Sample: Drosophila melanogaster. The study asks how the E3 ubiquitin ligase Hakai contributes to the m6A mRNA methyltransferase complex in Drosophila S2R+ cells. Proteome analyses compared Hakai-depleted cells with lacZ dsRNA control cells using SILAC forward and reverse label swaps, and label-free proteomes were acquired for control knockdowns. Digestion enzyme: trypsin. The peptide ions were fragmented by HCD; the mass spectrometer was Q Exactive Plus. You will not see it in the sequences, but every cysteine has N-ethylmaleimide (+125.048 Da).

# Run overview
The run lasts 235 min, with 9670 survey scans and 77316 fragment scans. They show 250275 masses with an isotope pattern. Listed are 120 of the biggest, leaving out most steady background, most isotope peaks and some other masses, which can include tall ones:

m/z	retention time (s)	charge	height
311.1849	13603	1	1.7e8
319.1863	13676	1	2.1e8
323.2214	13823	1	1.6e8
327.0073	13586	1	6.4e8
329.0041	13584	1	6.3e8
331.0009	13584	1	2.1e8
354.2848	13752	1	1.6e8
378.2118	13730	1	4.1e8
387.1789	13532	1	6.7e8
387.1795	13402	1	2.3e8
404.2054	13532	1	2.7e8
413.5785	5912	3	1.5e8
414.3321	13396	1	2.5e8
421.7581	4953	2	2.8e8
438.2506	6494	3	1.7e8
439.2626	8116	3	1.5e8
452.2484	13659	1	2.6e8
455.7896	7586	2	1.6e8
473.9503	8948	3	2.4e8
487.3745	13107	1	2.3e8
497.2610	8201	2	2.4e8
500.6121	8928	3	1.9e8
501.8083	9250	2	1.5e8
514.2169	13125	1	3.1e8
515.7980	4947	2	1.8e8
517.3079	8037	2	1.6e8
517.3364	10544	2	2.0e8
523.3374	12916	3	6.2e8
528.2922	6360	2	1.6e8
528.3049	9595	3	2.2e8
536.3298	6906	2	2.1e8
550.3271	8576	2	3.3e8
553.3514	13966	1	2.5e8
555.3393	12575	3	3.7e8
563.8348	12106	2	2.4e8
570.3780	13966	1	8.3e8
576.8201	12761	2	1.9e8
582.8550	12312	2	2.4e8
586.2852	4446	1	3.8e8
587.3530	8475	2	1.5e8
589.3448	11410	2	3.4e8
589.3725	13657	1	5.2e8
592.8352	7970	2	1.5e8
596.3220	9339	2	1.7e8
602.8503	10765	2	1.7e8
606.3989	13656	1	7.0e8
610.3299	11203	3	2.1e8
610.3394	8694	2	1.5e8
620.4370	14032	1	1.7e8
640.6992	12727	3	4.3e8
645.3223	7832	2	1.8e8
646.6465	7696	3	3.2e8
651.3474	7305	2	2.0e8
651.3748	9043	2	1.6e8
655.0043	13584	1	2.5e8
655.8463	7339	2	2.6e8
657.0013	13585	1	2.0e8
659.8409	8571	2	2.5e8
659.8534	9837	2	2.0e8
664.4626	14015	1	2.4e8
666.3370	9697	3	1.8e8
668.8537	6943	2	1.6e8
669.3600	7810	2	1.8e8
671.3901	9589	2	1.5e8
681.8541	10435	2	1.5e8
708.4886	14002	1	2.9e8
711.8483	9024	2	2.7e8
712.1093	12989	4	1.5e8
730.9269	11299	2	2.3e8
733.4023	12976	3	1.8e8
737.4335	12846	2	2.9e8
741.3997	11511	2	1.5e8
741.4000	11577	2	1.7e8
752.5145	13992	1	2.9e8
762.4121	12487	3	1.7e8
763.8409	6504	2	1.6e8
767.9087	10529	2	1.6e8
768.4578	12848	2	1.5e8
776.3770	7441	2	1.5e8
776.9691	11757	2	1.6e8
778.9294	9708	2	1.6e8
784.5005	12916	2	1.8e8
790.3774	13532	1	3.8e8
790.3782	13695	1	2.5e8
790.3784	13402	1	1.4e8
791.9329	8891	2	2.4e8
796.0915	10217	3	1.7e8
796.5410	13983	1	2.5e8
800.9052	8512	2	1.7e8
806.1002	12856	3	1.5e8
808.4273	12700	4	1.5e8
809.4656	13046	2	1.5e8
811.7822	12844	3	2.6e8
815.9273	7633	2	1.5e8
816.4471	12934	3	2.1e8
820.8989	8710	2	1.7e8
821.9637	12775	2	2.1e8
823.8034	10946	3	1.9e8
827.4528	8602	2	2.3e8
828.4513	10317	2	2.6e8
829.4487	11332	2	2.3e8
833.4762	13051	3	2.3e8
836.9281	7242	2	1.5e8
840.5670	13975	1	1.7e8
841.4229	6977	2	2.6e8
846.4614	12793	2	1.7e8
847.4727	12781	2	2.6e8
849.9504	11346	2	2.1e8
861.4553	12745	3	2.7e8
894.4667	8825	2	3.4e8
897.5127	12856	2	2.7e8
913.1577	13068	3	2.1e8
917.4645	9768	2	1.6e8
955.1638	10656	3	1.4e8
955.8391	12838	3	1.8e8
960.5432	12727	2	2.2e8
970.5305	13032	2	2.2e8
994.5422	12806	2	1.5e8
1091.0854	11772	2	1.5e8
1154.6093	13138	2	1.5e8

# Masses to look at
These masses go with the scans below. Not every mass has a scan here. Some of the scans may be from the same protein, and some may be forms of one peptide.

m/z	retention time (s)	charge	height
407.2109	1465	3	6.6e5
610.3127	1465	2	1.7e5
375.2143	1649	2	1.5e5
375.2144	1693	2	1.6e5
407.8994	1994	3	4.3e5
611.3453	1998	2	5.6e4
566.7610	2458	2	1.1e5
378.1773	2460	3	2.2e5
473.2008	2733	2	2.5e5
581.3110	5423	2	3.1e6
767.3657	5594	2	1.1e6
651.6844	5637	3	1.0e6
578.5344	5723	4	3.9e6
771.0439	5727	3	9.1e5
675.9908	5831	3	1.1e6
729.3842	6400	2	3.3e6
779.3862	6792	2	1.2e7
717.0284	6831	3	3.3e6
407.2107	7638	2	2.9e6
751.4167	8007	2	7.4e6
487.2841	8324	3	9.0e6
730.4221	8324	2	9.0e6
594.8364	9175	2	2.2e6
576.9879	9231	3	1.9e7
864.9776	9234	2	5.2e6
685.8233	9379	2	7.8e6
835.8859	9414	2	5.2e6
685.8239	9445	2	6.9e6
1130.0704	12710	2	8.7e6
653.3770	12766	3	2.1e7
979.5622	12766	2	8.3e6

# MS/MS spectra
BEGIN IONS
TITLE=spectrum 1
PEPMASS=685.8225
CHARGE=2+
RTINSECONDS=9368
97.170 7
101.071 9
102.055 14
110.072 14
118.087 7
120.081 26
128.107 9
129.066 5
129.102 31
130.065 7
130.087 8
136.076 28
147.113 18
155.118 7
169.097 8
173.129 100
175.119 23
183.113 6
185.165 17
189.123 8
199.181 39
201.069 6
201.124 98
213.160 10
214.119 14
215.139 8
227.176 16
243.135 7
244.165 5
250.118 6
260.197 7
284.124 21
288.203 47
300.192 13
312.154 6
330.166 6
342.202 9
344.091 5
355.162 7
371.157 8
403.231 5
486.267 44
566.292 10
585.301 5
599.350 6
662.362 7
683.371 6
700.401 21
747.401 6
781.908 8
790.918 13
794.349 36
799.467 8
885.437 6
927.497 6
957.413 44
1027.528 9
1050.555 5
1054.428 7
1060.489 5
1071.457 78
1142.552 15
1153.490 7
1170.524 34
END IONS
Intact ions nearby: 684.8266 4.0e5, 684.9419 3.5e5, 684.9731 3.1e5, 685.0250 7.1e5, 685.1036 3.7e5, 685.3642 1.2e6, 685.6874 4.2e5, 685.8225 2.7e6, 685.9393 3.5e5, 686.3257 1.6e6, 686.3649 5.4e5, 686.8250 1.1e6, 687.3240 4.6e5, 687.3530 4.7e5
Fragment ions: y1 at 175.119; y2 at 288.203; y3 at 403.231; y4 at 566.292; y5 at 794.349; y6 at 957.413; y7 at 1071.457; y8 at 1170.524; b2 at 201.124; b3 at 300.192; y7-NH3 at 1054.428; y8-NH3 at 1153.490; b2-H2O at 183.113; a2 at 173.129; internal-LV-CO at 185.165; internal-LV at 213.160; internal-VN at 214.119; Y immonium at 136.076
Proposed sequence: SLVNYCYDLR
Confidence: high, 99%
Next best: nothing close

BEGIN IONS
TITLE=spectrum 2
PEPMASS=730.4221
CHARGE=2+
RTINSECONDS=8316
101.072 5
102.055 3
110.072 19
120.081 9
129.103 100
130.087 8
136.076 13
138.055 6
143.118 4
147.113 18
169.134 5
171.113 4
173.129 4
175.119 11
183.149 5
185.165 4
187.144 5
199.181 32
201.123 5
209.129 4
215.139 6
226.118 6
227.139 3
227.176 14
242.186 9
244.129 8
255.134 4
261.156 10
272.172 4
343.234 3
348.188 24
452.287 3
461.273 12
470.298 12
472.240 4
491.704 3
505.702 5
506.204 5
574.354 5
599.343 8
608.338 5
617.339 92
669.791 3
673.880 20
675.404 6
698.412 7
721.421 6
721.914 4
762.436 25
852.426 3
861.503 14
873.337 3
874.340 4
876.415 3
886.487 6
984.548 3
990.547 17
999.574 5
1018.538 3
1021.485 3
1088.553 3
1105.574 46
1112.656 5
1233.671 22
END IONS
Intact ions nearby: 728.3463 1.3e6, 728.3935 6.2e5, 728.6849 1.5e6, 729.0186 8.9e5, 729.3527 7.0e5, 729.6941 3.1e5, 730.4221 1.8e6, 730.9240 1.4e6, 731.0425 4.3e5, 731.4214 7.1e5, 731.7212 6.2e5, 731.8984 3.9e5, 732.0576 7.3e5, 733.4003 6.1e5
Fragment ions: y1 at 147.113; y2 at 261.156; y3 at 348.188; y4 at 461.273; y5 at 574.354; y6 at 675.404; y7 at 762.436; y8 at 861.503; y9 at 990.547; y10 at 1105.574; y11 at 1233.671; y11++ at 617.339; y12++ at 673.880; b2 at 227.176; b4 at 470.298; b5 at 599.343; b6 at 698.412; b8 at 886.487; b9 at 999.574; b10 at 1112.656; y1-H2O at 129.103; y1-NH3 at 130.087; y2-NH3 at 244.129; y10-NH3 at 1088.553; y11-H2O++ at 608.338; b4-H2O at 452.287; a2 at 199.181; prec-H2O++ at 721.421; prec-NH3++ at 721.914; internal-LS-CO at 173.129; internal-TL-CO at 187.144; internal-LS at 201.123; internal-TL at 215.139; internal-LK at 242.186; internal-KDEV at 472.240; E immonium at 102.055
Proposed sequence: LLKDEVSTLLSNK
Confidence: high, 99%
Next best: nothing close

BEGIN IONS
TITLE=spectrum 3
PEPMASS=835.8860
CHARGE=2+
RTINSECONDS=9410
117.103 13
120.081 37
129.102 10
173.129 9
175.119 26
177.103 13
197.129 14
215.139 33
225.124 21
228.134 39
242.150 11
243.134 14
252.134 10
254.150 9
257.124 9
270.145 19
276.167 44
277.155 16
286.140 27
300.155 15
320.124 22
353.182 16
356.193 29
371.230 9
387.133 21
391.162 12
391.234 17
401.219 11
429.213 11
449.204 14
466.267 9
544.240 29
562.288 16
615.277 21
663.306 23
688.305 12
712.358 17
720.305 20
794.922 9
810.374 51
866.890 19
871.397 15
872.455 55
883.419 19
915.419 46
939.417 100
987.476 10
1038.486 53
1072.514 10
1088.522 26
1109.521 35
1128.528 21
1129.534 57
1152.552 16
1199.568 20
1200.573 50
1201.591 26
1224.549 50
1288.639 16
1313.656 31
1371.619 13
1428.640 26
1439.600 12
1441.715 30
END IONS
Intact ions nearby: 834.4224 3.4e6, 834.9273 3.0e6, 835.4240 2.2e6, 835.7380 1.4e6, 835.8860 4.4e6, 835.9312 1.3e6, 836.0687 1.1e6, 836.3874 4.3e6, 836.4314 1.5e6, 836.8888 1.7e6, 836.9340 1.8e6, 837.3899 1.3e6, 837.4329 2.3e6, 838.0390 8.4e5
Fragment ions: y1 at 175.119; y2 at 276.167; y6 at 663.306; y7 at 810.374; y8 at 939.417; y9 at 1038.486; y10 at 1109.521; y11 at 1224.549; y12 at 1371.619; y13 at 1428.640; b2 at 243.134; b3 at 300.155; b2-H2O at 225.124; b4-H2O at 429.213; b5-H2O at 544.240; b6-H2O at 615.277; a2 at 215.139; internal-DAV at 286.140; internal-GFD at 320.124; internal-EFN at 391.162; F immonium at 120.081
Proposed sequence: ELGFDAVEFNASDTR
Confidence: high, 99%
Next best: nothing close
Probably mixed in: VQQLAGSIYQEFER/2 at m/z 834.42, with b2 at 228.134; b3 at 356.193; y6 at 871.397; y9 at 1128.528; y10 at 1199.568

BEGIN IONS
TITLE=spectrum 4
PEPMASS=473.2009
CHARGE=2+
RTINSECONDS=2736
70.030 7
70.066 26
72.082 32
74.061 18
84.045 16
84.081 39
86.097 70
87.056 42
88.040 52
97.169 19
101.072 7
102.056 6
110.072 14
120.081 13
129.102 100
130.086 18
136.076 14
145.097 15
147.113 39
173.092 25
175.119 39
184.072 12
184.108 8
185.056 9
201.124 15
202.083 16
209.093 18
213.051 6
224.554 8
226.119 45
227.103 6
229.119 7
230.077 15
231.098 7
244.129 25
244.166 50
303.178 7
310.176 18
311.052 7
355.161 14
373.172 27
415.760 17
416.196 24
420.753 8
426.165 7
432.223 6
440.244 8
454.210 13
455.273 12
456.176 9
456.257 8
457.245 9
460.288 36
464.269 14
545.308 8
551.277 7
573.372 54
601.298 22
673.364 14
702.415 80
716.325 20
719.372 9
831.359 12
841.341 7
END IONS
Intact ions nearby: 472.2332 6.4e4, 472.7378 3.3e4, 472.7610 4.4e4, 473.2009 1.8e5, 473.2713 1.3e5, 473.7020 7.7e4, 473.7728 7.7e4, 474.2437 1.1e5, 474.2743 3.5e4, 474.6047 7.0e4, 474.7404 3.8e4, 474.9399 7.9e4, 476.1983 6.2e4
Fragment ions: y1 at 147.113; y2 at 310.176; y3 at 457.245; y5 at 601.298; y6 at 716.325; y7 at 831.359; b2 at 230.077; y1-H2O at 129.102; y1-NH3 at 130.086; b2-NH3 at 213.051; a1 at 87.056; a2 at 202.083; K-NH3 immonium at 84.081; D immonium at 88.040; F immonium at 120.081; Y immonium at 136.076
Proposed sequence: NDDGSFYK
Confidence: high, 99%
Next best: nothing close
Probably mixed in: DKEIATLR/2 at m/z 473.27, with y1 at 175.119; b2 at 244.129; b3 at 373.172; y4 at 460.288; y5 at 573.372; y6 at 702.415

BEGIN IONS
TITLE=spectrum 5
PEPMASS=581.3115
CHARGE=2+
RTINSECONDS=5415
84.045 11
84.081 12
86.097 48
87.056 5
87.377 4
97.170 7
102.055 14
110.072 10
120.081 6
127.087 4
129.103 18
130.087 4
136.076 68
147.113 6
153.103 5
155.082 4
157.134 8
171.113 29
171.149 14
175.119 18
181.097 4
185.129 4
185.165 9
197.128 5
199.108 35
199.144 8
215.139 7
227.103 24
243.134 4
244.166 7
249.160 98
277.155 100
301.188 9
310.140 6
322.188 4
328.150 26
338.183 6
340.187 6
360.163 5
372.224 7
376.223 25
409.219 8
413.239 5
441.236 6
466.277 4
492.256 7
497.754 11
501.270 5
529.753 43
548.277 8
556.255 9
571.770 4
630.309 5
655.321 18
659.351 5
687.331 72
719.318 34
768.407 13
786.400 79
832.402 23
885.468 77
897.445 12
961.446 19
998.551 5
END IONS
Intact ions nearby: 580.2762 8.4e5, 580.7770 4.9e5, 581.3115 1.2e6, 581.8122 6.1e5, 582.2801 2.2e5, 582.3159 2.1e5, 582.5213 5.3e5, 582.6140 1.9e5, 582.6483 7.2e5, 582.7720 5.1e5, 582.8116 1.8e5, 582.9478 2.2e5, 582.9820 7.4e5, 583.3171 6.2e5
Fragment ions: y1 at 147.113; y2 at 244.166; y3 at 301.188; y4 at 372.224; y5 at 501.270; y6 at 630.309; y7 at 687.331; y8 at 786.400; y9 at 885.468; y10 at 998.551; b2 at 277.155; b3 at 376.223; y1-H2O at 129.103; y1-NH3 at 130.087; a2 at 249.160; internal-GP-CO at 127.087; internal-GP at 155.082; internal-VV-CO at 171.149; internal-VV at 199.144; E-H2O immonium at 84.045; K-NH3 immonium at 84.081; L/I immonium at 86.097; E immonium at 102.055; Y immonium at 136.076
Proposed sequence: YLVVGEEAGPK
Confidence: high, 99%
Next best: nothing close

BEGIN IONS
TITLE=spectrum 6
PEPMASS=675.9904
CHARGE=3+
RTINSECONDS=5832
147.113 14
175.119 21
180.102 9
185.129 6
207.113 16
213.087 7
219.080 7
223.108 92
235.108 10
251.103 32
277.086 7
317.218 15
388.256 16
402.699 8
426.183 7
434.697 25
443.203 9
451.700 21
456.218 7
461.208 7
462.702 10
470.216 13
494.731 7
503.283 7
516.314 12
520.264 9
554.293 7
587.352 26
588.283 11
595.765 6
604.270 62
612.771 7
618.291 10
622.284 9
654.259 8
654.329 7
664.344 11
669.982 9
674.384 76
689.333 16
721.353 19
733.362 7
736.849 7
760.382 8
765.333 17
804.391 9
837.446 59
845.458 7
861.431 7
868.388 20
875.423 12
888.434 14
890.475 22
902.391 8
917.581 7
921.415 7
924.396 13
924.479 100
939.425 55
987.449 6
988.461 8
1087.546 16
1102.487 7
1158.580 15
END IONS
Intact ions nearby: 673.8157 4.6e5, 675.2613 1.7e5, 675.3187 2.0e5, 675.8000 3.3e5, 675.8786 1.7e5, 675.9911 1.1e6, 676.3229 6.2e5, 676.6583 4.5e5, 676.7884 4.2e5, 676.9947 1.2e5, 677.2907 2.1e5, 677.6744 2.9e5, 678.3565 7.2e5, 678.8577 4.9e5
Fragment ions: y1 at 147.113; y3 at 317.218; y4 at 388.256; y5 at 516.314; y6 at 587.352; y7 at 674.384; y8 at 837.446; y9 at 924.479; y10 at 1087.546; y11 at 1158.580; y16++ at 888.434; b2 at 251.103; b5 at 622.284; b6 at 721.353; b7 at 868.388; b7++ at 434.697; b8 at 939.425; b8++ at 470.216; b9 at 1102.487; b5-H2O at 604.270; b7-CH4SO at 804.391; b7-NH3++ at 426.183; b8-CH4SO at 875.423; b8-H2O at 921.415; b8-H2O++ at 461.208; a2 at 223.108; prec-H2O+++ at 669.982; internal-AY-CO at 207.113; internal-M[Oxidation]A at 219.080; internal-AY at 235.108
Proposed sequence: SYNKEVM[Oxidation]AYSYSAQAGIK
Confidence: high, 99%
Next best: nothing close

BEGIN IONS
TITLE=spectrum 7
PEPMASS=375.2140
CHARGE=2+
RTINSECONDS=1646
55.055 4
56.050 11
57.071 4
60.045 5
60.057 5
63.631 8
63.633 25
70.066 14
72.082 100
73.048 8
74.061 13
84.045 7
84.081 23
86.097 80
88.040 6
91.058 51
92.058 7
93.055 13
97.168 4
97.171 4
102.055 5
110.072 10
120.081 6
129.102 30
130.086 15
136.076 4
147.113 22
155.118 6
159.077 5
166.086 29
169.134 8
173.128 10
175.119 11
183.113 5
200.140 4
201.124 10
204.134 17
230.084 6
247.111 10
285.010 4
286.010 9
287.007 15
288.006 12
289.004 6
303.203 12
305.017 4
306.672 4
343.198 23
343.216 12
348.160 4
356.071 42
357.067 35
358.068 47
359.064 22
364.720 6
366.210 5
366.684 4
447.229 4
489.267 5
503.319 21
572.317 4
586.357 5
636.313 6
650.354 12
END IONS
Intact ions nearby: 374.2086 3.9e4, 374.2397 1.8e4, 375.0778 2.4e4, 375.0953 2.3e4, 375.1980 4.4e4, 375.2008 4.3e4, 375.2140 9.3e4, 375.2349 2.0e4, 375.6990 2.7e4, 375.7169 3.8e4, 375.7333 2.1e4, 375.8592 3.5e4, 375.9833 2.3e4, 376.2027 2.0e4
Fragment ions: y1 at 147.113; y2 at 204.134; y3 at 303.203; y5 at 503.319; y6 at 650.354; b2 at 247.111; b3 at 348.160; b4 at 447.229; y1-H2O at 129.102; y1-NH3 at 130.086; y6-CH4SO at 586.357; b2-CH4SO at 183.113; prec-CH4SO++ at 343.216; prec-H2O++ at 366.210; V immonium at 72.082; T immonium at 74.061; K-NH3 immonium at 84.081
Proposed sequence: VM[Oxidation]TVVGK
Confidence: high, 99%
Next best: nothing close

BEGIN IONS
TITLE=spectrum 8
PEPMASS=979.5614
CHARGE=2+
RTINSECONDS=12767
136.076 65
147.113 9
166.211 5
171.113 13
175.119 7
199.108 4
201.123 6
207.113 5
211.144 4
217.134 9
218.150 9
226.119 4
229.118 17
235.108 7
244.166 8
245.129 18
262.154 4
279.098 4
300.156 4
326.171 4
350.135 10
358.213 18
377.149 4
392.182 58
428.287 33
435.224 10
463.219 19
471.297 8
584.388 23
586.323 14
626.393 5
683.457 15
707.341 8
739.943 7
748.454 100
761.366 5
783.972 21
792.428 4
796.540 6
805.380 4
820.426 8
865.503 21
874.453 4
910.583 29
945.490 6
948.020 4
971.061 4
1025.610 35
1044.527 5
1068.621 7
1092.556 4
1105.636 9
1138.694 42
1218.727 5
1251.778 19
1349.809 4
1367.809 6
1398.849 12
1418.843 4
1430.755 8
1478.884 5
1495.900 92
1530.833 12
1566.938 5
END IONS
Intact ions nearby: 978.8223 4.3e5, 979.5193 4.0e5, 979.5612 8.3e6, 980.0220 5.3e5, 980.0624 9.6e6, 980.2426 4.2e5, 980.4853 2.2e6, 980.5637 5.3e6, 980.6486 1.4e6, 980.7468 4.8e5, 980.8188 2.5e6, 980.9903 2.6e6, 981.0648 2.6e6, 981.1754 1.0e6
Fragment ions: y1 at 147.113; y2 at 218.150; y4 at 428.287; y5 at 584.388; y6 at 683.457; y7 at 796.540; y8 at 910.583; y9 at 1025.610; y10 at 1138.694; y11 at 1251.778; y11++ at 626.393; y12 at 1398.849; y13 at 1495.900; y13++ at 748.454; y14 at 1566.938; y14++ at 783.972; y15++ at 865.503; b2 at 229.118; b3 at 392.182; b4 at 463.219; b6 at 707.341; b7 at 820.426; b13 at 1530.833; y13-NH3 at 1478.884; y13-NH3++ at 739.943; a2 at 201.123; a4 at 435.224; a7 at 792.428; internal-YA-CO at 207.113; internal-PL at 211.144; internal-PF-CO at 217.134; internal-YA at 235.108; internal-PF at 245.129; internal-DY at 279.098; internal-DYA at 350.135; internal-PFL at 358.213; internal-PFLL at 471.297; internal-PFLLD at 586.323; Y immonium at 136.076
Proposed sequence: LDYAPFLLDNIVRPLAK
Confidence: high, 99%
Next best: nothing close

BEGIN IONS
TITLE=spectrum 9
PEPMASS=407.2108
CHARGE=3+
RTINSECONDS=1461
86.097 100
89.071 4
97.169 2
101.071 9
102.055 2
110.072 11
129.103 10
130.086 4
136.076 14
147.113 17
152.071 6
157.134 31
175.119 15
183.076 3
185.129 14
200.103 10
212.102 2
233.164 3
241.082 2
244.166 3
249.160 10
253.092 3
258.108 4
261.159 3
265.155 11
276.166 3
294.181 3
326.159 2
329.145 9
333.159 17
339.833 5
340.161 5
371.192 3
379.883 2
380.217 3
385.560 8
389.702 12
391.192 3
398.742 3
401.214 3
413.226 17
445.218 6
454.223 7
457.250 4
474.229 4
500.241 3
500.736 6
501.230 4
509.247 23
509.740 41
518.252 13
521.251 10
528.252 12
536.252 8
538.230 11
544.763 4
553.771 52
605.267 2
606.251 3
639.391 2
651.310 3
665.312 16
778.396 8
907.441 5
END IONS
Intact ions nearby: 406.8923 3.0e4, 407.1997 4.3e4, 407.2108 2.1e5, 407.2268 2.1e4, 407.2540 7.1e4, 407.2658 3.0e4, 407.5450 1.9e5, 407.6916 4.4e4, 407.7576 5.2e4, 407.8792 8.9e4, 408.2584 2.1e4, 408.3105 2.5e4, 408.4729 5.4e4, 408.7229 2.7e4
Fragment ions: y1 at 175.119; y2 at 276.166; y3 at 413.226; y4 at 528.252; y5 at 665.312; y5++ at 333.159; y6 at 778.396; y6++ at 389.702; y7 at 907.441; y7++ at 454.223; y8++ at 518.252; y9++ at 553.771; b2 at 185.129; y7-H2O++ at 445.218; y8-H2O++ at 509.247; y8-NH3++ at 509.740; y9-H2O++ at 544.763; a2 at 157.134; internal-AQ at 200.103; internal-HD at 253.092; internal-QE at 258.108; internal-AQE at 329.145; internal-QEL at 371.192; L/I immonium at 86.097; Q immonium at 101.071; E immonium at 102.055; H immonium at 110.072
Proposed sequence: LAQELHDHTR
Confidence: high, 99%
Next best: nothing close

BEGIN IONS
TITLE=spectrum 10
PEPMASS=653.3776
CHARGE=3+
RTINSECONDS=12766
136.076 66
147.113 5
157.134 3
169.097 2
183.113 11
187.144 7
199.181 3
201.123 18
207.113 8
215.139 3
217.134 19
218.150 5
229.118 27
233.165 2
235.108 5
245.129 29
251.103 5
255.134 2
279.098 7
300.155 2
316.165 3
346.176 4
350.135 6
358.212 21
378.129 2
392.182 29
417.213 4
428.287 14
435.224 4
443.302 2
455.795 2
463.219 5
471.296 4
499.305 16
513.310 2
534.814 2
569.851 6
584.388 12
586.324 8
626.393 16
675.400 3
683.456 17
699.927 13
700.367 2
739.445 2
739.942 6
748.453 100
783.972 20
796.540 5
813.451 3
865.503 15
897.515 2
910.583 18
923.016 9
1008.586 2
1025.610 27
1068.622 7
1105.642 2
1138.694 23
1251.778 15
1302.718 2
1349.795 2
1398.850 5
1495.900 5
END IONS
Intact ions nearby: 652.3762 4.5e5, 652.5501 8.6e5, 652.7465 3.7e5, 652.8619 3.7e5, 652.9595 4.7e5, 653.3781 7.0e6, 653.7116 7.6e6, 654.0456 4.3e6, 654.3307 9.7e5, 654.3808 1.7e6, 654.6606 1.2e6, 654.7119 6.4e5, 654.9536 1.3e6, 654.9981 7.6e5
The same neutral mass as scan 8, in a different charge state and at about the same time. Shared peaks include that scan's y10, y11, y11++, y12, y13, y13++, y14++ and y15++.
Fragment ions: y1 at 147.113; y2 at 218.150; y4 at 428.287; y5 at 584.388; y6 at 683.456; y7 at 796.540; y8 at 910.583; y8++ at 455.795; y9 at 1025.610; y9++ at 513.310; y10 at 1138.694; y10++ at 569.851; y11 at 1251.778; y11++ at 626.393; y12 at 1398.850; y12++ at 699.927; y13 at 1495.900; y13++ at 748.453; y14++ at 783.972; y15++ at 865.503; y16++ at 923.016; b2 at 229.118; b3 at 392.182; b4 at 463.219; y9-NH3 at 1008.586; y13-H2O++ at 739.445; y13-NH3++ at 739.942; a2 at 201.123; a4 at 435.224; internal-AP at 169.097; internal-YA-CO at 207.113; internal-PF-CO at 217.134; internal-YA at 235.108; internal-PF at 245.129; internal-DY-CO at 251.103; internal-DY at 279.098; internal-APF at 316.165; internal-DYA at 350.135; internal-PFL at 358.212; internal-PFLL at 471.296; internal-PFLLD at 586.324; internal-PFLLDN at 700.367; Y immonium at 136.076
Proposed sequence: LDYAPFLLDNIVRPLAK
Confidence: high, 99%
Next best: nothing close

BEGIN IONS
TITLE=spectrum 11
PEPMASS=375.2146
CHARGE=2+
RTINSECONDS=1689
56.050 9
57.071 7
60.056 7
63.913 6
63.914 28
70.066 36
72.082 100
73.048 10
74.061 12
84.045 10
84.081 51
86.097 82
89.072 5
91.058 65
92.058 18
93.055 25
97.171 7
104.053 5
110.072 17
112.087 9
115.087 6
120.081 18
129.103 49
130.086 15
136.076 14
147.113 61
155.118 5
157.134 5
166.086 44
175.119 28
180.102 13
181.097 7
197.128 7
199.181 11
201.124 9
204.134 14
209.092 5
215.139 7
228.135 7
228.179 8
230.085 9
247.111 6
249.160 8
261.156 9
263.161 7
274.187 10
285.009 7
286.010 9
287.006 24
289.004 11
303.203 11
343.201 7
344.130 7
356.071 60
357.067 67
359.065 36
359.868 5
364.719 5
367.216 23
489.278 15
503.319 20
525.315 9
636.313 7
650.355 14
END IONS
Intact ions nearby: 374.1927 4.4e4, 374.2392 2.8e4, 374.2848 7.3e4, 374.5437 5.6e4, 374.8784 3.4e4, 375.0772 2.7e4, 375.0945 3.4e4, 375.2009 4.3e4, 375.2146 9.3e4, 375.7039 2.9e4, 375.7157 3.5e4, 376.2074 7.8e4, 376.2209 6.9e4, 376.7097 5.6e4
Same precursor as scan 7. Recurring here: that scan's b2, y1, y2, y3, y5 and y6.
Fragment ions: y1 at 147.113; y2 at 204.134; y3 at 303.203; y5 at 503.319; y6 at 650.355; b2 at 247.111; y1-H2O at 129.103; y1-NH3 at 130.086; V immonium at 72.082; T immonium at 74.061; K-NH3 immonium at 84.081; M immonium at 104.053
Proposed sequence: VM[Oxidation]TVVGK
Confidence: high, 99%
Next best: nothing close

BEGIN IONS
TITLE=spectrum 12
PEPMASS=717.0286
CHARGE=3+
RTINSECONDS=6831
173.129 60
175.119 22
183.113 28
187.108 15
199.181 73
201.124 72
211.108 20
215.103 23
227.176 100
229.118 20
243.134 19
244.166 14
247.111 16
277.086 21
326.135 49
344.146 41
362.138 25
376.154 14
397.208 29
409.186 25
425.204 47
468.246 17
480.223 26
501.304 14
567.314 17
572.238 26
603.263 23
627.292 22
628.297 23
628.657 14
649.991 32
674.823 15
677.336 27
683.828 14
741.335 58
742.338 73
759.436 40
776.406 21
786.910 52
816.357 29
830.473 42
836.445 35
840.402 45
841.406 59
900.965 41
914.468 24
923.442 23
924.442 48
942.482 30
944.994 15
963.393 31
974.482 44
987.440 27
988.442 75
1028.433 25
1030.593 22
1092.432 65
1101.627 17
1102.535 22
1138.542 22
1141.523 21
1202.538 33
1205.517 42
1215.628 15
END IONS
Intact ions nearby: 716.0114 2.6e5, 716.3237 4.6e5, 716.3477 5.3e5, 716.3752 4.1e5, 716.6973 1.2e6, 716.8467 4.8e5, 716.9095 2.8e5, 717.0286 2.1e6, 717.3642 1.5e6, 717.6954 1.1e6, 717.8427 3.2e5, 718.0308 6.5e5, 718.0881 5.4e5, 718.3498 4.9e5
Fragment ions: y4 at 501.304; y14++ at 786.910; y15++ at 836.445; y16++ at 900.965; y17++ at 974.482; y17+++ at 649.991; b2 at 201.124; y17-CH4SO++ at 942.482; b2-H2O at 183.113; a2 at 173.129
Proposed sequence: SLM[Oxidation]EVDLDESIKEAAPEKK isolated at M+1
Confidence: medium, 75%
Next best: nothing close

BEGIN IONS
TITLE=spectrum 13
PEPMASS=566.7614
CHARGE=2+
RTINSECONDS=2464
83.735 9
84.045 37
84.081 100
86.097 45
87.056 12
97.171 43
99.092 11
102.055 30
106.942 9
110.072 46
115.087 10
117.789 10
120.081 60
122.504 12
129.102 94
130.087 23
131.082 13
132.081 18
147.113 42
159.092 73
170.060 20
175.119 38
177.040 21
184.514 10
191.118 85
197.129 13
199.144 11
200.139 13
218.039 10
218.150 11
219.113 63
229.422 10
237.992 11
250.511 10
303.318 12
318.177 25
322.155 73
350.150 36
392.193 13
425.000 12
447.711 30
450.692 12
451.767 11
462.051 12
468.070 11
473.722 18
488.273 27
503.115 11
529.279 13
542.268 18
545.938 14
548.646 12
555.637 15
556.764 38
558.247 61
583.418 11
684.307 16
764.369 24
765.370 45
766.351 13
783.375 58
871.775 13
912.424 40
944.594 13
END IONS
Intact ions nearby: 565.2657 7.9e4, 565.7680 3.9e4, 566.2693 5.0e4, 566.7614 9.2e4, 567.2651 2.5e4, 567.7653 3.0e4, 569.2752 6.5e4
Fragment ions: y1 at 147.113; y3 at 318.177; y6 at 684.307; y7 at 783.375; y7++ at 392.193; y8++ at 473.722; b2 at 350.150; y1-H2O at 129.102; y1-NH3 at 130.087; y7-H2O at 765.370; y7-NH3 at 766.351; a2 at 322.155; prec-NH3++ at 558.247; K-NH3 immonium at 84.081; N immonium at 87.056; H immonium at 110.072; W immonium at 159.092
Proposed sequence: WYVNHDGNK
Confidence: fairly high, 85%
Next best: nothing close

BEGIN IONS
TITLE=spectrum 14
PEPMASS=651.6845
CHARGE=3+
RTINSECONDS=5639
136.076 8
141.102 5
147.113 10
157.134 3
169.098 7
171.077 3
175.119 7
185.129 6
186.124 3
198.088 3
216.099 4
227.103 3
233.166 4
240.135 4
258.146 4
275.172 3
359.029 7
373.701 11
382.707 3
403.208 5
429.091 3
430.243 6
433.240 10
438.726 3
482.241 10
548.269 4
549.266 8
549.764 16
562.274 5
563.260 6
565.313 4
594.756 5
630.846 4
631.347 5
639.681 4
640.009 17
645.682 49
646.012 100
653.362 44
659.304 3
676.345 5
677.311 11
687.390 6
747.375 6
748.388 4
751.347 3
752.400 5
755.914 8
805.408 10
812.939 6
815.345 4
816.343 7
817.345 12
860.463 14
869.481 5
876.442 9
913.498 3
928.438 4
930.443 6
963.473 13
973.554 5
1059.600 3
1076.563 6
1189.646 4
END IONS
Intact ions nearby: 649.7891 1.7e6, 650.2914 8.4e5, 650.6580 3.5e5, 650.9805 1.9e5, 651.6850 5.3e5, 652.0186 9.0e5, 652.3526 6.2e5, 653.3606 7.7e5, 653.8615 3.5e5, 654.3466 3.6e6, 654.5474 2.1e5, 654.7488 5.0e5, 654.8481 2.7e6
Fragment ions: y1 at 147.113; y2 at 275.172; y4 at 433.240; y5 at 548.269; y6 at 677.311; y7 at 805.408; y7++ at 403.208; y8 at 876.442; y8++ at 438.726; y9 at 963.473; y9++ at 482.241; y10 at 1076.563; y11 at 1189.646; y12++ at 630.846; y13++ at 687.390; y14++ at 755.914; y15++ at 812.939; y16++ at 869.481; b2 at 216.099; b7++ at 382.707; y2-NH3 at 258.146; y6-H2O at 659.304; b2-H2O at 198.088; b5-H2O at 562.274; b5-NH3 at 563.260; b6-NH3 at 676.345; b7-NH3 at 747.375; b7-H2O++ at 373.701; b8-NH3 at 860.463; b8-H2O++ at 430.243; b9-NH3 at 973.554; b10-H2O at 1059.600; b14-NH3++ at 752.400; prec-H2O+++ at 645.682; prec-NH3+++ at 646.012; internal-IA-CO at 157.134; internal-IA at 185.129; y12++ iso1 at 631.347
Proposed sequence: QSINHIALLSAKEDASQK
Confidence: high, 99%
Next best: nothing close

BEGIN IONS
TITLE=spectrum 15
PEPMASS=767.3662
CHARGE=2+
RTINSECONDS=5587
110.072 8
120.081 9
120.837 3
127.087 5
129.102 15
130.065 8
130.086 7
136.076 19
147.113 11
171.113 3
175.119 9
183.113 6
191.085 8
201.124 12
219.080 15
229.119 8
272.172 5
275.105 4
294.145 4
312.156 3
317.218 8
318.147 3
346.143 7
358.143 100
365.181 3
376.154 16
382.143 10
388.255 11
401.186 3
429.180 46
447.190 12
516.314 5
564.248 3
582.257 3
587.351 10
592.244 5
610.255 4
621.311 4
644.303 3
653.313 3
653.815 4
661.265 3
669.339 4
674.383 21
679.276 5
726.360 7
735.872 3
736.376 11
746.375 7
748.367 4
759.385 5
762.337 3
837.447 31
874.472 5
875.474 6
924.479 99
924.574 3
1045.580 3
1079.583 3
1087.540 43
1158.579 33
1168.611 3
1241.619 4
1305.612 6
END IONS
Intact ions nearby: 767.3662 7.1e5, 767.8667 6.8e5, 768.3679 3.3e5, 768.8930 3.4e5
Against scan 6, the neutral mass is about 492.23 Da lighter. The peaks in common include scan 6's y4, y5, y6, y7, y8, y9, y10 and y11. Shifted by that mass: scan 6's b6 to 229.119 (b2 here), b7 to 376.154 (b3 here), b8 to 447.190 (b4 here), b9 to 610.255 (b5 here).
Fragment ions: y1 at 147.113; y3 at 317.218; y4 at 388.255; y5 at 516.314; y6 at 587.351; y7 at 674.383; y8 at 837.447; y9 at 924.479; y10 at 1087.540; y11 at 1158.579; y12 at 1305.612; y12++ at 653.313; b2 at 229.119; b3 at 376.154; b4 at 447.190; b5 at 610.255; y1-H2O at 129.102; y1-NH3 at 130.086; y12-CH4SO at 1241.619; y12-CH4SO++ at 621.311; y12-H2O++ at 644.303; b3-CH4SO at 312.156; b3-H2O at 358.143; b4-H2O at 429.180; b5-H2O at 592.244; b6-H2O at 679.276; a2 at 201.124; a5 at 582.257; internal-GI at 171.113; internal-M[Oxidation]A-CO at 191.085; internal-M[Oxidation]A at 219.080; internal-VM[Oxidation]A at 318.147; internal-M[Oxidation]AY at 382.143; Y immonium at 136.076; y12++ iso1 at 653.815
Proposed sequence: EVM[Oxidation]AYSYSAQAGIK
Confidence: high, 99%
Next best: nothing close

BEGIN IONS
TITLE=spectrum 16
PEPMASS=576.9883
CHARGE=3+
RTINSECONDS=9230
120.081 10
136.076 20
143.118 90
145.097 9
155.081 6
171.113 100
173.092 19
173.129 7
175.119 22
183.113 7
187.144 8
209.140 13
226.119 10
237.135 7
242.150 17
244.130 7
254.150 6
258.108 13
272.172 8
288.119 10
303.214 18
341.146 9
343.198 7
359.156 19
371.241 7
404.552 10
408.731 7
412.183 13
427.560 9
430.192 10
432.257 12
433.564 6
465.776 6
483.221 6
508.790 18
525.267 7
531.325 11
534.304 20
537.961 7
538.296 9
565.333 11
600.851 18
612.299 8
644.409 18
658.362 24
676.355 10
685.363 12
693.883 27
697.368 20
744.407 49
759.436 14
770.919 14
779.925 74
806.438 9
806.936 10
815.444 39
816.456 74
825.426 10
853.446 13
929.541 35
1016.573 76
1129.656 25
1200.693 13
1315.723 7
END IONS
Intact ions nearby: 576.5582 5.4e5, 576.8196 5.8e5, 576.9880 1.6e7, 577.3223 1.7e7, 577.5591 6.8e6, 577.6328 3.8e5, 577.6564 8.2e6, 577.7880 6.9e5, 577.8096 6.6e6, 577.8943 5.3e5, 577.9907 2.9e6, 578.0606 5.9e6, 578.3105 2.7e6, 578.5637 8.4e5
Fragment ions: y1 at 175.119; y2 at 303.214; y3 at 432.257; y4 at 531.325; y5 at 644.409; y6 at 759.436; y7 at 816.456; y7++ at 408.731; y8 at 929.541; y9 at 1016.573; y9++ at 508.790; y10 at 1129.656; y10++ at 565.333; y11 at 1200.693; y11++ at 600.851; y12 at 1315.723; y12++ at 658.362; y13++ at 693.883; y14++ at 744.407; y15++ at 779.925; y16++ at 815.444; b2 at 171.113; b3 at 242.150; b4 at 343.198; y13-NH3++ at 685.363; y15-H2O++ at 770.919; y16-H2O++ at 806.438; y16-NH3++ at 806.936; a2 at 143.118; internal-AT-CO at 145.097; internal-AT-H2O at 155.081; internal-AT at 173.092; internal-AAT-H2O at 226.119; internal-AAT at 244.130; internal-ADA at 258.108; internal-TAD at 288.119; internal-ATAD at 359.156
Proposed sequence: VAATADALSLGDLVEKR
Confidence: high, 99%
Next best: nothing close
Probably mixed in: HVQAIFAHLGHSALQYYVPR/4 at m/z 577.56, with b2 at 237.135; y2 at 272.172; y3 at 371.241; y4 at 534.304; y5 at 697.368; y6 at 825.426

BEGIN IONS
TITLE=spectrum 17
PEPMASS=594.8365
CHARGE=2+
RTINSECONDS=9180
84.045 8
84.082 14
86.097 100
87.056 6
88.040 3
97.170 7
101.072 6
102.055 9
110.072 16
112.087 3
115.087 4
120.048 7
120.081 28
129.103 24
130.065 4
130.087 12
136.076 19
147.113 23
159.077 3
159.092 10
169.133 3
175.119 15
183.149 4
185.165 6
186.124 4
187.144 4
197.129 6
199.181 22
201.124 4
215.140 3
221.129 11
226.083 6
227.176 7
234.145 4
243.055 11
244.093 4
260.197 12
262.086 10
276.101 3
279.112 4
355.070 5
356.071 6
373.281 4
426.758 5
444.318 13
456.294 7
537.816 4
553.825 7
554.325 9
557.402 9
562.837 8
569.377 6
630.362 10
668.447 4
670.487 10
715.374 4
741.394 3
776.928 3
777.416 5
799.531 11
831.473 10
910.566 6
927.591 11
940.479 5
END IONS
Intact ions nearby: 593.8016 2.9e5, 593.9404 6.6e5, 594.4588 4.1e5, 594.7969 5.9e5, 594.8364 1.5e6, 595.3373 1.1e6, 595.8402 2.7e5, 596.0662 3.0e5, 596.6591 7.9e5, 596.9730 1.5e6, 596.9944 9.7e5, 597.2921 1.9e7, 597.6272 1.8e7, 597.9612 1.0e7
Fragment ions: y1 at 147.113; y2 at 260.197; y3 at 373.281; y4 at 444.318; y5 at 557.402; y6 at 670.487; y7 at 799.531; y8 at 927.591; y9++ at 537.816; b3 at 262.086; y1-H2O at 129.103; y1-NH3 at 130.087; y8-NH3 at 910.566; a2 at 87.056; prec-CH4SO++ at 562.837; E-H2O immonium at 84.045; K-NH3 immonium at 84.082; L/I immonium at 86.097; Q immonium at 101.072; E immonium at 102.055
Proposed sequence: GGM[Oxidation]QELIALIK
Confidence: high, 99%
Next best: nothing close

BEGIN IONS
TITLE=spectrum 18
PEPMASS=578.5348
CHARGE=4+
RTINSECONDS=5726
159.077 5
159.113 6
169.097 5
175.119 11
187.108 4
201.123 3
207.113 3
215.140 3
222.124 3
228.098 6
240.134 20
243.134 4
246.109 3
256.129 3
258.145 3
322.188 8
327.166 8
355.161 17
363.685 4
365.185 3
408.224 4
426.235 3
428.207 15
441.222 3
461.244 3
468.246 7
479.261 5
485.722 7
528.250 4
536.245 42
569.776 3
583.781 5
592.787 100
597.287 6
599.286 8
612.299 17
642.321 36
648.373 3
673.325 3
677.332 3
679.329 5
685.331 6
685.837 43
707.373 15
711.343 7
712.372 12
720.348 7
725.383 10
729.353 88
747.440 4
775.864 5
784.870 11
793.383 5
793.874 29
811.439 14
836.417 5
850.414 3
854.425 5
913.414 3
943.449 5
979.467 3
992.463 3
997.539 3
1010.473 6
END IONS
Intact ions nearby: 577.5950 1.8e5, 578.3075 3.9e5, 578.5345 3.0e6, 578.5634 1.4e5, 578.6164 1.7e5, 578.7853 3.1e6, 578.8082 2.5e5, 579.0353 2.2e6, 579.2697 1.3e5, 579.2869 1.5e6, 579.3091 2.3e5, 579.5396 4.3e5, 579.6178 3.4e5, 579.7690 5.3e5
Fragment ions: y1 at 175.119; y3 at 441.222; y5++ at 363.685; y6++ at 428.207; y7++ at 485.722; y8++ at 536.245; y9++ at 592.787; y10++ at 642.321; y11++ at 685.837; y12++ at 729.353; y13++ at 793.874; y14++ at 850.414; y16++ at 943.449; y18+++ at 685.331; b2 at 258.145; b4 at 426.235; b6 at 612.299; b7 at 725.383; b8 at 854.425; b15++ at 793.383; y9-H2O++ at 583.781; b2-H2O at 240.134; b3-H2O++ at 169.097; b4-H2O at 408.224; b5-H2O at 479.261; b7-H2O at 707.373; b8-H2O at 836.417; b10-H2O at 1010.473; b14-NH3++ at 720.348; b15-NH3++ at 784.870; internal-SV-CO at 159.113; internal-SV at 187.108; internal-LT at 215.140; internal-LE at 243.134; internal-PAAD at 355.161; internal-PAADL at 468.246; internal-PAADLE at 597.287
Proposed sequence: EKPAADLESSVLTDEERHER
Confidence: high, 99%
Next best: nothing close

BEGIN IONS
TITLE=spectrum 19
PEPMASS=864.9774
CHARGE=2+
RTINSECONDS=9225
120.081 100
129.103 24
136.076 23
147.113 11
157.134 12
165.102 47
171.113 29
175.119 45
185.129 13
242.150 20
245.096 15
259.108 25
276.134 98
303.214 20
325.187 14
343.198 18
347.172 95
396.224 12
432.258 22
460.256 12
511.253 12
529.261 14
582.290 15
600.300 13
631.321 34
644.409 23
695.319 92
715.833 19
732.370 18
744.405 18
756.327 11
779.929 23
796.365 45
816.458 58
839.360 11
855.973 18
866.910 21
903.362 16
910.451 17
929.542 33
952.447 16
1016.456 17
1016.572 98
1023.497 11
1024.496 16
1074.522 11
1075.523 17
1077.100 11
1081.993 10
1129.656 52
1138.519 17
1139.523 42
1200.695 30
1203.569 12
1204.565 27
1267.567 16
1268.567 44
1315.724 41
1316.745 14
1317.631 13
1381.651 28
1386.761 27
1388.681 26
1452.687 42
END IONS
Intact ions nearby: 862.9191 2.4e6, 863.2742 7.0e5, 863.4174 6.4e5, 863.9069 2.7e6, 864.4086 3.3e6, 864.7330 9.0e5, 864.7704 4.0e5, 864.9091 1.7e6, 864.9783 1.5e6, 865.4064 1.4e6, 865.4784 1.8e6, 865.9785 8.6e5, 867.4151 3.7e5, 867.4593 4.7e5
The same neutral mass as scan 16, at another charge and at about the same time. Shared peaks include scan 16's y7, y8, y9, y10, y11, y12, y14++ and y15++.
Fragment ions: y1 at 175.119; y2 at 303.214; y3 at 432.258; y5 at 644.409; y7 at 816.458; y8 at 929.542; y9 at 1016.572; y10 at 1129.656; y11 at 1200.695; y12 at 1315.724; y13 at 1386.761; y14++ at 744.405; y15++ at 779.929; b2 at 171.113; b3 at 242.150; b4 at 343.198; b6 at 529.261; b7 at 600.300; b4-H2O at 325.187; b5-H2O at 396.224; b6-H2O at 511.253; b7-H2O at 582.290; prec-H2O++ at 855.973
Proposed sequence: VAATADALSLGDLVEKR
Confidence: high, 99%
Next best: nothing close
Probably mixed in: FQALEDNLTPEM[Oxidation]FR/2 at m/z 863.91, with b2 at 276.134; b3 at 347.172; b4 at 460.256; y5 at 695.319; y6 at 796.365; y8 at 1023.497; y9 at 1138.519; y10 at 1267.567

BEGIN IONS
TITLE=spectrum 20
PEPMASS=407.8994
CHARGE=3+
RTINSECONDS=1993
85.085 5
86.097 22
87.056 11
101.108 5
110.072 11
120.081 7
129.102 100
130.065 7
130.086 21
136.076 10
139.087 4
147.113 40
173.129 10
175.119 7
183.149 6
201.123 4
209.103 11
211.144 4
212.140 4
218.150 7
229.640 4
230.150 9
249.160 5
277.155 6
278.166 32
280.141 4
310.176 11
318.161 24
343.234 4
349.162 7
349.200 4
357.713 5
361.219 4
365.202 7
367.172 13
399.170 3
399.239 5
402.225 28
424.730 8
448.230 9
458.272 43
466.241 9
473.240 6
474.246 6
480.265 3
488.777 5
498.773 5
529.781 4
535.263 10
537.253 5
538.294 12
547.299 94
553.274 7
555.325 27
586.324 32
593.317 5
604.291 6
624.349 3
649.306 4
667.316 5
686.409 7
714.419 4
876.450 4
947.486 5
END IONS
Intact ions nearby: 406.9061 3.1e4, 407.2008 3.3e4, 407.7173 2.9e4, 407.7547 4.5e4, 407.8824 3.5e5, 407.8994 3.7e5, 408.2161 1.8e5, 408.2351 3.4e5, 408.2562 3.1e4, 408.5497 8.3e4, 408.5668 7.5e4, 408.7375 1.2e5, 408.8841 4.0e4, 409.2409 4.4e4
Fragment ions: y1 at 147.113; y2 at 218.150; y8++ at 498.773; y9++ at 547.299; y9+++ at 365.202; b9++ at 538.294; y1-H2O at 129.102; y1-NH3 at 130.086; y2-NH3 at 201.123; b9-NH3++ at 529.781; a1 at 101.108; prec-NH3+++ at 402.225; internal-PQRPN at 593.317; N immonium at 87.056
Proposed sequence: KPQRPNPWAK
Confidence: fairly high, 90%
Next best: nothing close
Probably mixed in: HAASVSNPPVSR/3 at m/z 407.88, with y1 at 175.119; b2 at 209.103; b3 at 280.141; y3 at 361.219; b4 at 367.172; y4 at 458.272; b5 at 466.241; b6 at 553.274; y5 at 555.325; b7 at 667.316

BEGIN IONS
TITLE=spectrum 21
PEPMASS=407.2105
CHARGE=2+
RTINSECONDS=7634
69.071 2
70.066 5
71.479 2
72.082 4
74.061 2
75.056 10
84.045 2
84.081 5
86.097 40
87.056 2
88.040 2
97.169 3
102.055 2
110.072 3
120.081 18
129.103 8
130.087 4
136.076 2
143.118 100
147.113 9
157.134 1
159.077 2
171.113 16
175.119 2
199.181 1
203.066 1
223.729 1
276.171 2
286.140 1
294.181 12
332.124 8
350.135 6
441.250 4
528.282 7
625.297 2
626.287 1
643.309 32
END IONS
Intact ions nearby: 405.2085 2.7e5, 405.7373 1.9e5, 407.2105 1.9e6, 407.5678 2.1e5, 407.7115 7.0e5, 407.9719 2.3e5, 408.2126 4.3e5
Fragment ions: y1 at 147.113; y2 at 294.181; y3 at 441.250; y4 at 528.282; y5 at 643.309; b2 at 171.113; b3 at 286.140; y1-H2O at 129.103; y1-NH3 at 130.087; y2-H2O at 276.171; y5-H2O at 625.297; y5-NH3 at 626.287; a2 at 143.118; internal-DS at 203.066; internal-DSF-H2O at 332.124; internal-DSF at 350.135; K-NH3 immonium at 84.081; L/I immonium at 86.097; D immonium at 88.040; F immonium at 120.081
Proposed sequence: GIDSFFK
Confidence: high, 99%
Next best: nothing close

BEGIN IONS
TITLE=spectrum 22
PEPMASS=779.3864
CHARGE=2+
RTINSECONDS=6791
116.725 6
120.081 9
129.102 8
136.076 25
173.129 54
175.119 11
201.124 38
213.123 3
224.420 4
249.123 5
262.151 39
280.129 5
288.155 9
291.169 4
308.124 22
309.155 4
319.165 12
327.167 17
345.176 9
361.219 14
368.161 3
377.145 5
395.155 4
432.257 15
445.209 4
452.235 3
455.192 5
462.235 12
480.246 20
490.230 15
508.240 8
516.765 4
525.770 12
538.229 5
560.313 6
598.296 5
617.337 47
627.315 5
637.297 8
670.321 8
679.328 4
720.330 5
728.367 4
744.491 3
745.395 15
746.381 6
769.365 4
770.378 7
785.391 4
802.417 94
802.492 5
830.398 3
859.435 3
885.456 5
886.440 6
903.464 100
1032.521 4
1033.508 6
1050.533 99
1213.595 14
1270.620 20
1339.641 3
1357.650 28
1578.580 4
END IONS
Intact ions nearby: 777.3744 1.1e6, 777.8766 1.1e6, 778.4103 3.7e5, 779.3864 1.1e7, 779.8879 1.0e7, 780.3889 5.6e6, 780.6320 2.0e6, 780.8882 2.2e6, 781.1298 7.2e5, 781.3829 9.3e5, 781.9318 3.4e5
Fragment ions: y1 at 175.119; y2 at 262.151; y3 at 361.219; y4 at 432.257; y5 at 560.313; y6 at 617.337; y7 at 745.395; y8 at 802.417; y9 at 903.464; y9++ at 452.235; y10 at 1050.533; y10++ at 525.770; y11 at 1213.595; y12 at 1270.620; y13 at 1357.650; y13++ at 679.328; b2 at 201.124; b3 at 288.155; b4 at 345.176; b5 at 508.240; y7-NH3 at 728.367; y8-NH3 at 785.391; y9-H2O at 885.456; y9-NH3 at 886.440; y10-H2O at 1032.521; y10-NH3 at 1033.508; y10-H2O++ at 516.765; y11-H2O++ at 598.296; y13-H2O at 1339.641; y13-H2O++ at 670.321; b4-H2O at 327.167; b5-H2O at 490.230; b6-H2O at 637.297; a2 at 173.129; a5 at 480.246; prec-H2O++ at 770.378; internal-FT at 249.123; internal-SGY at 308.124; internal-GYF at 368.161; internal-SGYF at 455.192; F immonium at 120.081; Y immonium at 136.076
Proposed sequence: SLSGYFTGQGQAVSR
Confidence: high, 99%
Next best: nothing close

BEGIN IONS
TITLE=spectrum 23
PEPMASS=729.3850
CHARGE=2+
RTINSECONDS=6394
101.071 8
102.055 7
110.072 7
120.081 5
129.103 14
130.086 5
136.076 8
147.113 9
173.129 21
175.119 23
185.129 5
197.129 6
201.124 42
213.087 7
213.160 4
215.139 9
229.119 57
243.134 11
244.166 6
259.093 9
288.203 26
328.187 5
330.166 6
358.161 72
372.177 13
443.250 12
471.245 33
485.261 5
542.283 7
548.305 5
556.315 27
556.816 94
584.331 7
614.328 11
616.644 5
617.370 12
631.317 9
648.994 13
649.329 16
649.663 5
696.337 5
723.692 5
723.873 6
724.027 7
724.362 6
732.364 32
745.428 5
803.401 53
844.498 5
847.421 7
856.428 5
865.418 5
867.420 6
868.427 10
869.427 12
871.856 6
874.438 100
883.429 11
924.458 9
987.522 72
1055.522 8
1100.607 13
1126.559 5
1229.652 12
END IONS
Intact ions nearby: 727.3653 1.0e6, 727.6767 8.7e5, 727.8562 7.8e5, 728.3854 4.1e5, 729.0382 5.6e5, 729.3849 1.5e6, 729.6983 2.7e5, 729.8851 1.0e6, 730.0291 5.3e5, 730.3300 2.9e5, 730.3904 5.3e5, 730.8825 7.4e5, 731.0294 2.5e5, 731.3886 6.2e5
Fragment ions: y1 at 175.119; y2 at 288.203; y5 at 631.317; y6 at 732.364; y7 at 803.401; y8 at 874.438; y9 at 987.522; y10 at 1100.607; y11 at 1229.652; b2 at 229.119; b3 at 358.161; b4 at 471.245; b5 at 584.331; y8-H2O at 856.428; y9-H2O++ at 485.261; a2 at 201.124; a3 at 330.166; a4 at 443.250; internal-IA at 185.129; internal-EI-CO at 215.139; internal-EI at 243.134; internal-EE at 259.093; internal-EEI at 372.177; E immonium at 102.055
Proposed sequence: VEEIIAATNNDIR
Confidence: high, 99%
Next best: nothing close

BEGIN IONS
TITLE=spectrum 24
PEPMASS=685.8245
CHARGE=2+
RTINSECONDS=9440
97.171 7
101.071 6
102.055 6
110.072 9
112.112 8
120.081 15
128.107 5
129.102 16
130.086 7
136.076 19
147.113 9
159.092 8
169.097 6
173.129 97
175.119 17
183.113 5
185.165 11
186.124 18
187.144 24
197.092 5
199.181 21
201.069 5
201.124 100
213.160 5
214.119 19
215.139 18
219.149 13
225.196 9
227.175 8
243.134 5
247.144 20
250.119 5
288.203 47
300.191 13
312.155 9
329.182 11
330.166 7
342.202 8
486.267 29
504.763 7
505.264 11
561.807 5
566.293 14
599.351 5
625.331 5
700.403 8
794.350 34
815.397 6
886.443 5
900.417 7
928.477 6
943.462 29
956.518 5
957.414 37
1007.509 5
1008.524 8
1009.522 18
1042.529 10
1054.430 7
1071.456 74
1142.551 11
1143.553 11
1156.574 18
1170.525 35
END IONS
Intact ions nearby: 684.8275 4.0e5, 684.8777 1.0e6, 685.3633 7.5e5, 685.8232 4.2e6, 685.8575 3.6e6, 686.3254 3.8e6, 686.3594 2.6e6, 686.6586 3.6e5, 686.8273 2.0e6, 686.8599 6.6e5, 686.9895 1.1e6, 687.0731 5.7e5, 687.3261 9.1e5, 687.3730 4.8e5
The same precursor as scan 1. The peaks in common include that scan's b3, y1, y2, y4, y5, y6, y7 and y8.
Fragment ions: y1 at 175.119; y2 at 288.203; y4 at 566.293; y5 at 794.350; y6 at 957.414; y7 at 1071.456; y8 at 1170.525; b2 at 201.124; b3 at 300.191; y7-NH3 at 1054.430; b2-H2O at 183.113; a2 at 173.129; internal-LV-CO at 185.165; internal-VN-CO at 186.124; internal-LV at 213.160; internal-VN at 214.119; Y immonium at 136.076
Proposed sequence: SLVNYCYDLR
Confidence: high, 99%
Next best: nothing close
Probably mixed in: TLNVGNFYSSLR/2 at m/z 685.85, with b2 at 215.139; b3 at 329.182; y5 at 625.331; y7 at 886.443; y8 at 943.462; y9 at 1042.529; y10 at 1156.574

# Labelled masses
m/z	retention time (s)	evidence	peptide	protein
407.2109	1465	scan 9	LAQELHDHTR	Gnf1
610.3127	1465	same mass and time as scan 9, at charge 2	LAQELHDHTR	Gnf1
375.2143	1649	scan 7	VM[Oxidation]TVVGK	Gnf1
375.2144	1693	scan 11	VM[Oxidation]TVVGK	Gnf1
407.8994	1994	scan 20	KPQRPNPWAK	Gnf1
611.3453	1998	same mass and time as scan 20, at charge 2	KPQRPNPWAK	Gnf1
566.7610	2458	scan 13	WYVNHDGNK	Gnf1
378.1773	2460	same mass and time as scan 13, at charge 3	WYVNHDGNK	Gnf1
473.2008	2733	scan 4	NDDGSFYK	Gnf1
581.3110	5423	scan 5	YLVVGEEAGPK	Gnf1
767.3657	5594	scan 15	EVM[Oxidation]AYSYSAQAGIK	Gnf1
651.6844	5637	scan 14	QSINHIALLSAKEDASQK	Gnf1
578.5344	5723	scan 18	EKPAADLESSVLTDEERHER	Gnf1
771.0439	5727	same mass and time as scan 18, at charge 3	EKPAADLESSVLTDEERHER	Gnf1
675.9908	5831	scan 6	SYNKEVM[Oxidation]AYSYSAQAGIK	Gnf1
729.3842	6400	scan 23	VEEIIAATNNDIR	Gnf1
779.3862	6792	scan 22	SLSGYFTGQGQAVSR	Gnf1
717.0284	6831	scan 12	SLM[Oxidation]EVDLDESIKEAAPEKK isolated at M+1 (uncertain)	Gnf1, if the peptide is right
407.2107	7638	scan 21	GIDSFFK	Gnf1
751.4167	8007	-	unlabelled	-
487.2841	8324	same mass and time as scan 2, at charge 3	LLKDEVSTLLSNK	Gnf1
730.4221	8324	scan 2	LLKDEVSTLLSNK	Gnf1
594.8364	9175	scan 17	GGM[Oxidation]QELIALIK	Gnf1
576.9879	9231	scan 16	VAATADALSLGDLVEKR	Gnf1
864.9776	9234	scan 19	VAATADALSLGDLVEKR	Gnf1
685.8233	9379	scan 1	SLVNYCYDLR	Gnf1
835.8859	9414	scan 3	ELGFDAVEFNASDTR	Gnf1
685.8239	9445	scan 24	SLVNYCYDLR	Gnf1
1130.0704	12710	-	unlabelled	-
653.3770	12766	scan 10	LDYAPFLLDNIVRPLAK	Gnf1
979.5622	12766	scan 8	LDYAPFLLDNIVRPLAK	Gnf1

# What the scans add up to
- Scans 1, 2, 3, 4, 5, 6, 7, 8, 9, 10, 11, 13, 14, 15, 16, 17, 18, 19, 20, 21, 22, 23 and 24: 19 peptides of Replication factor C subunit 1 (Gnf1, P35600). These scans cover residues 4-10, 185-204, 267-273, 277-287, 455-481, 503-517, 521-548, 567-577, 597-606, 635-665, 735-751, 802-811, 823-839 and 892-909 of its 986 residues. Scan 12 may belong here too.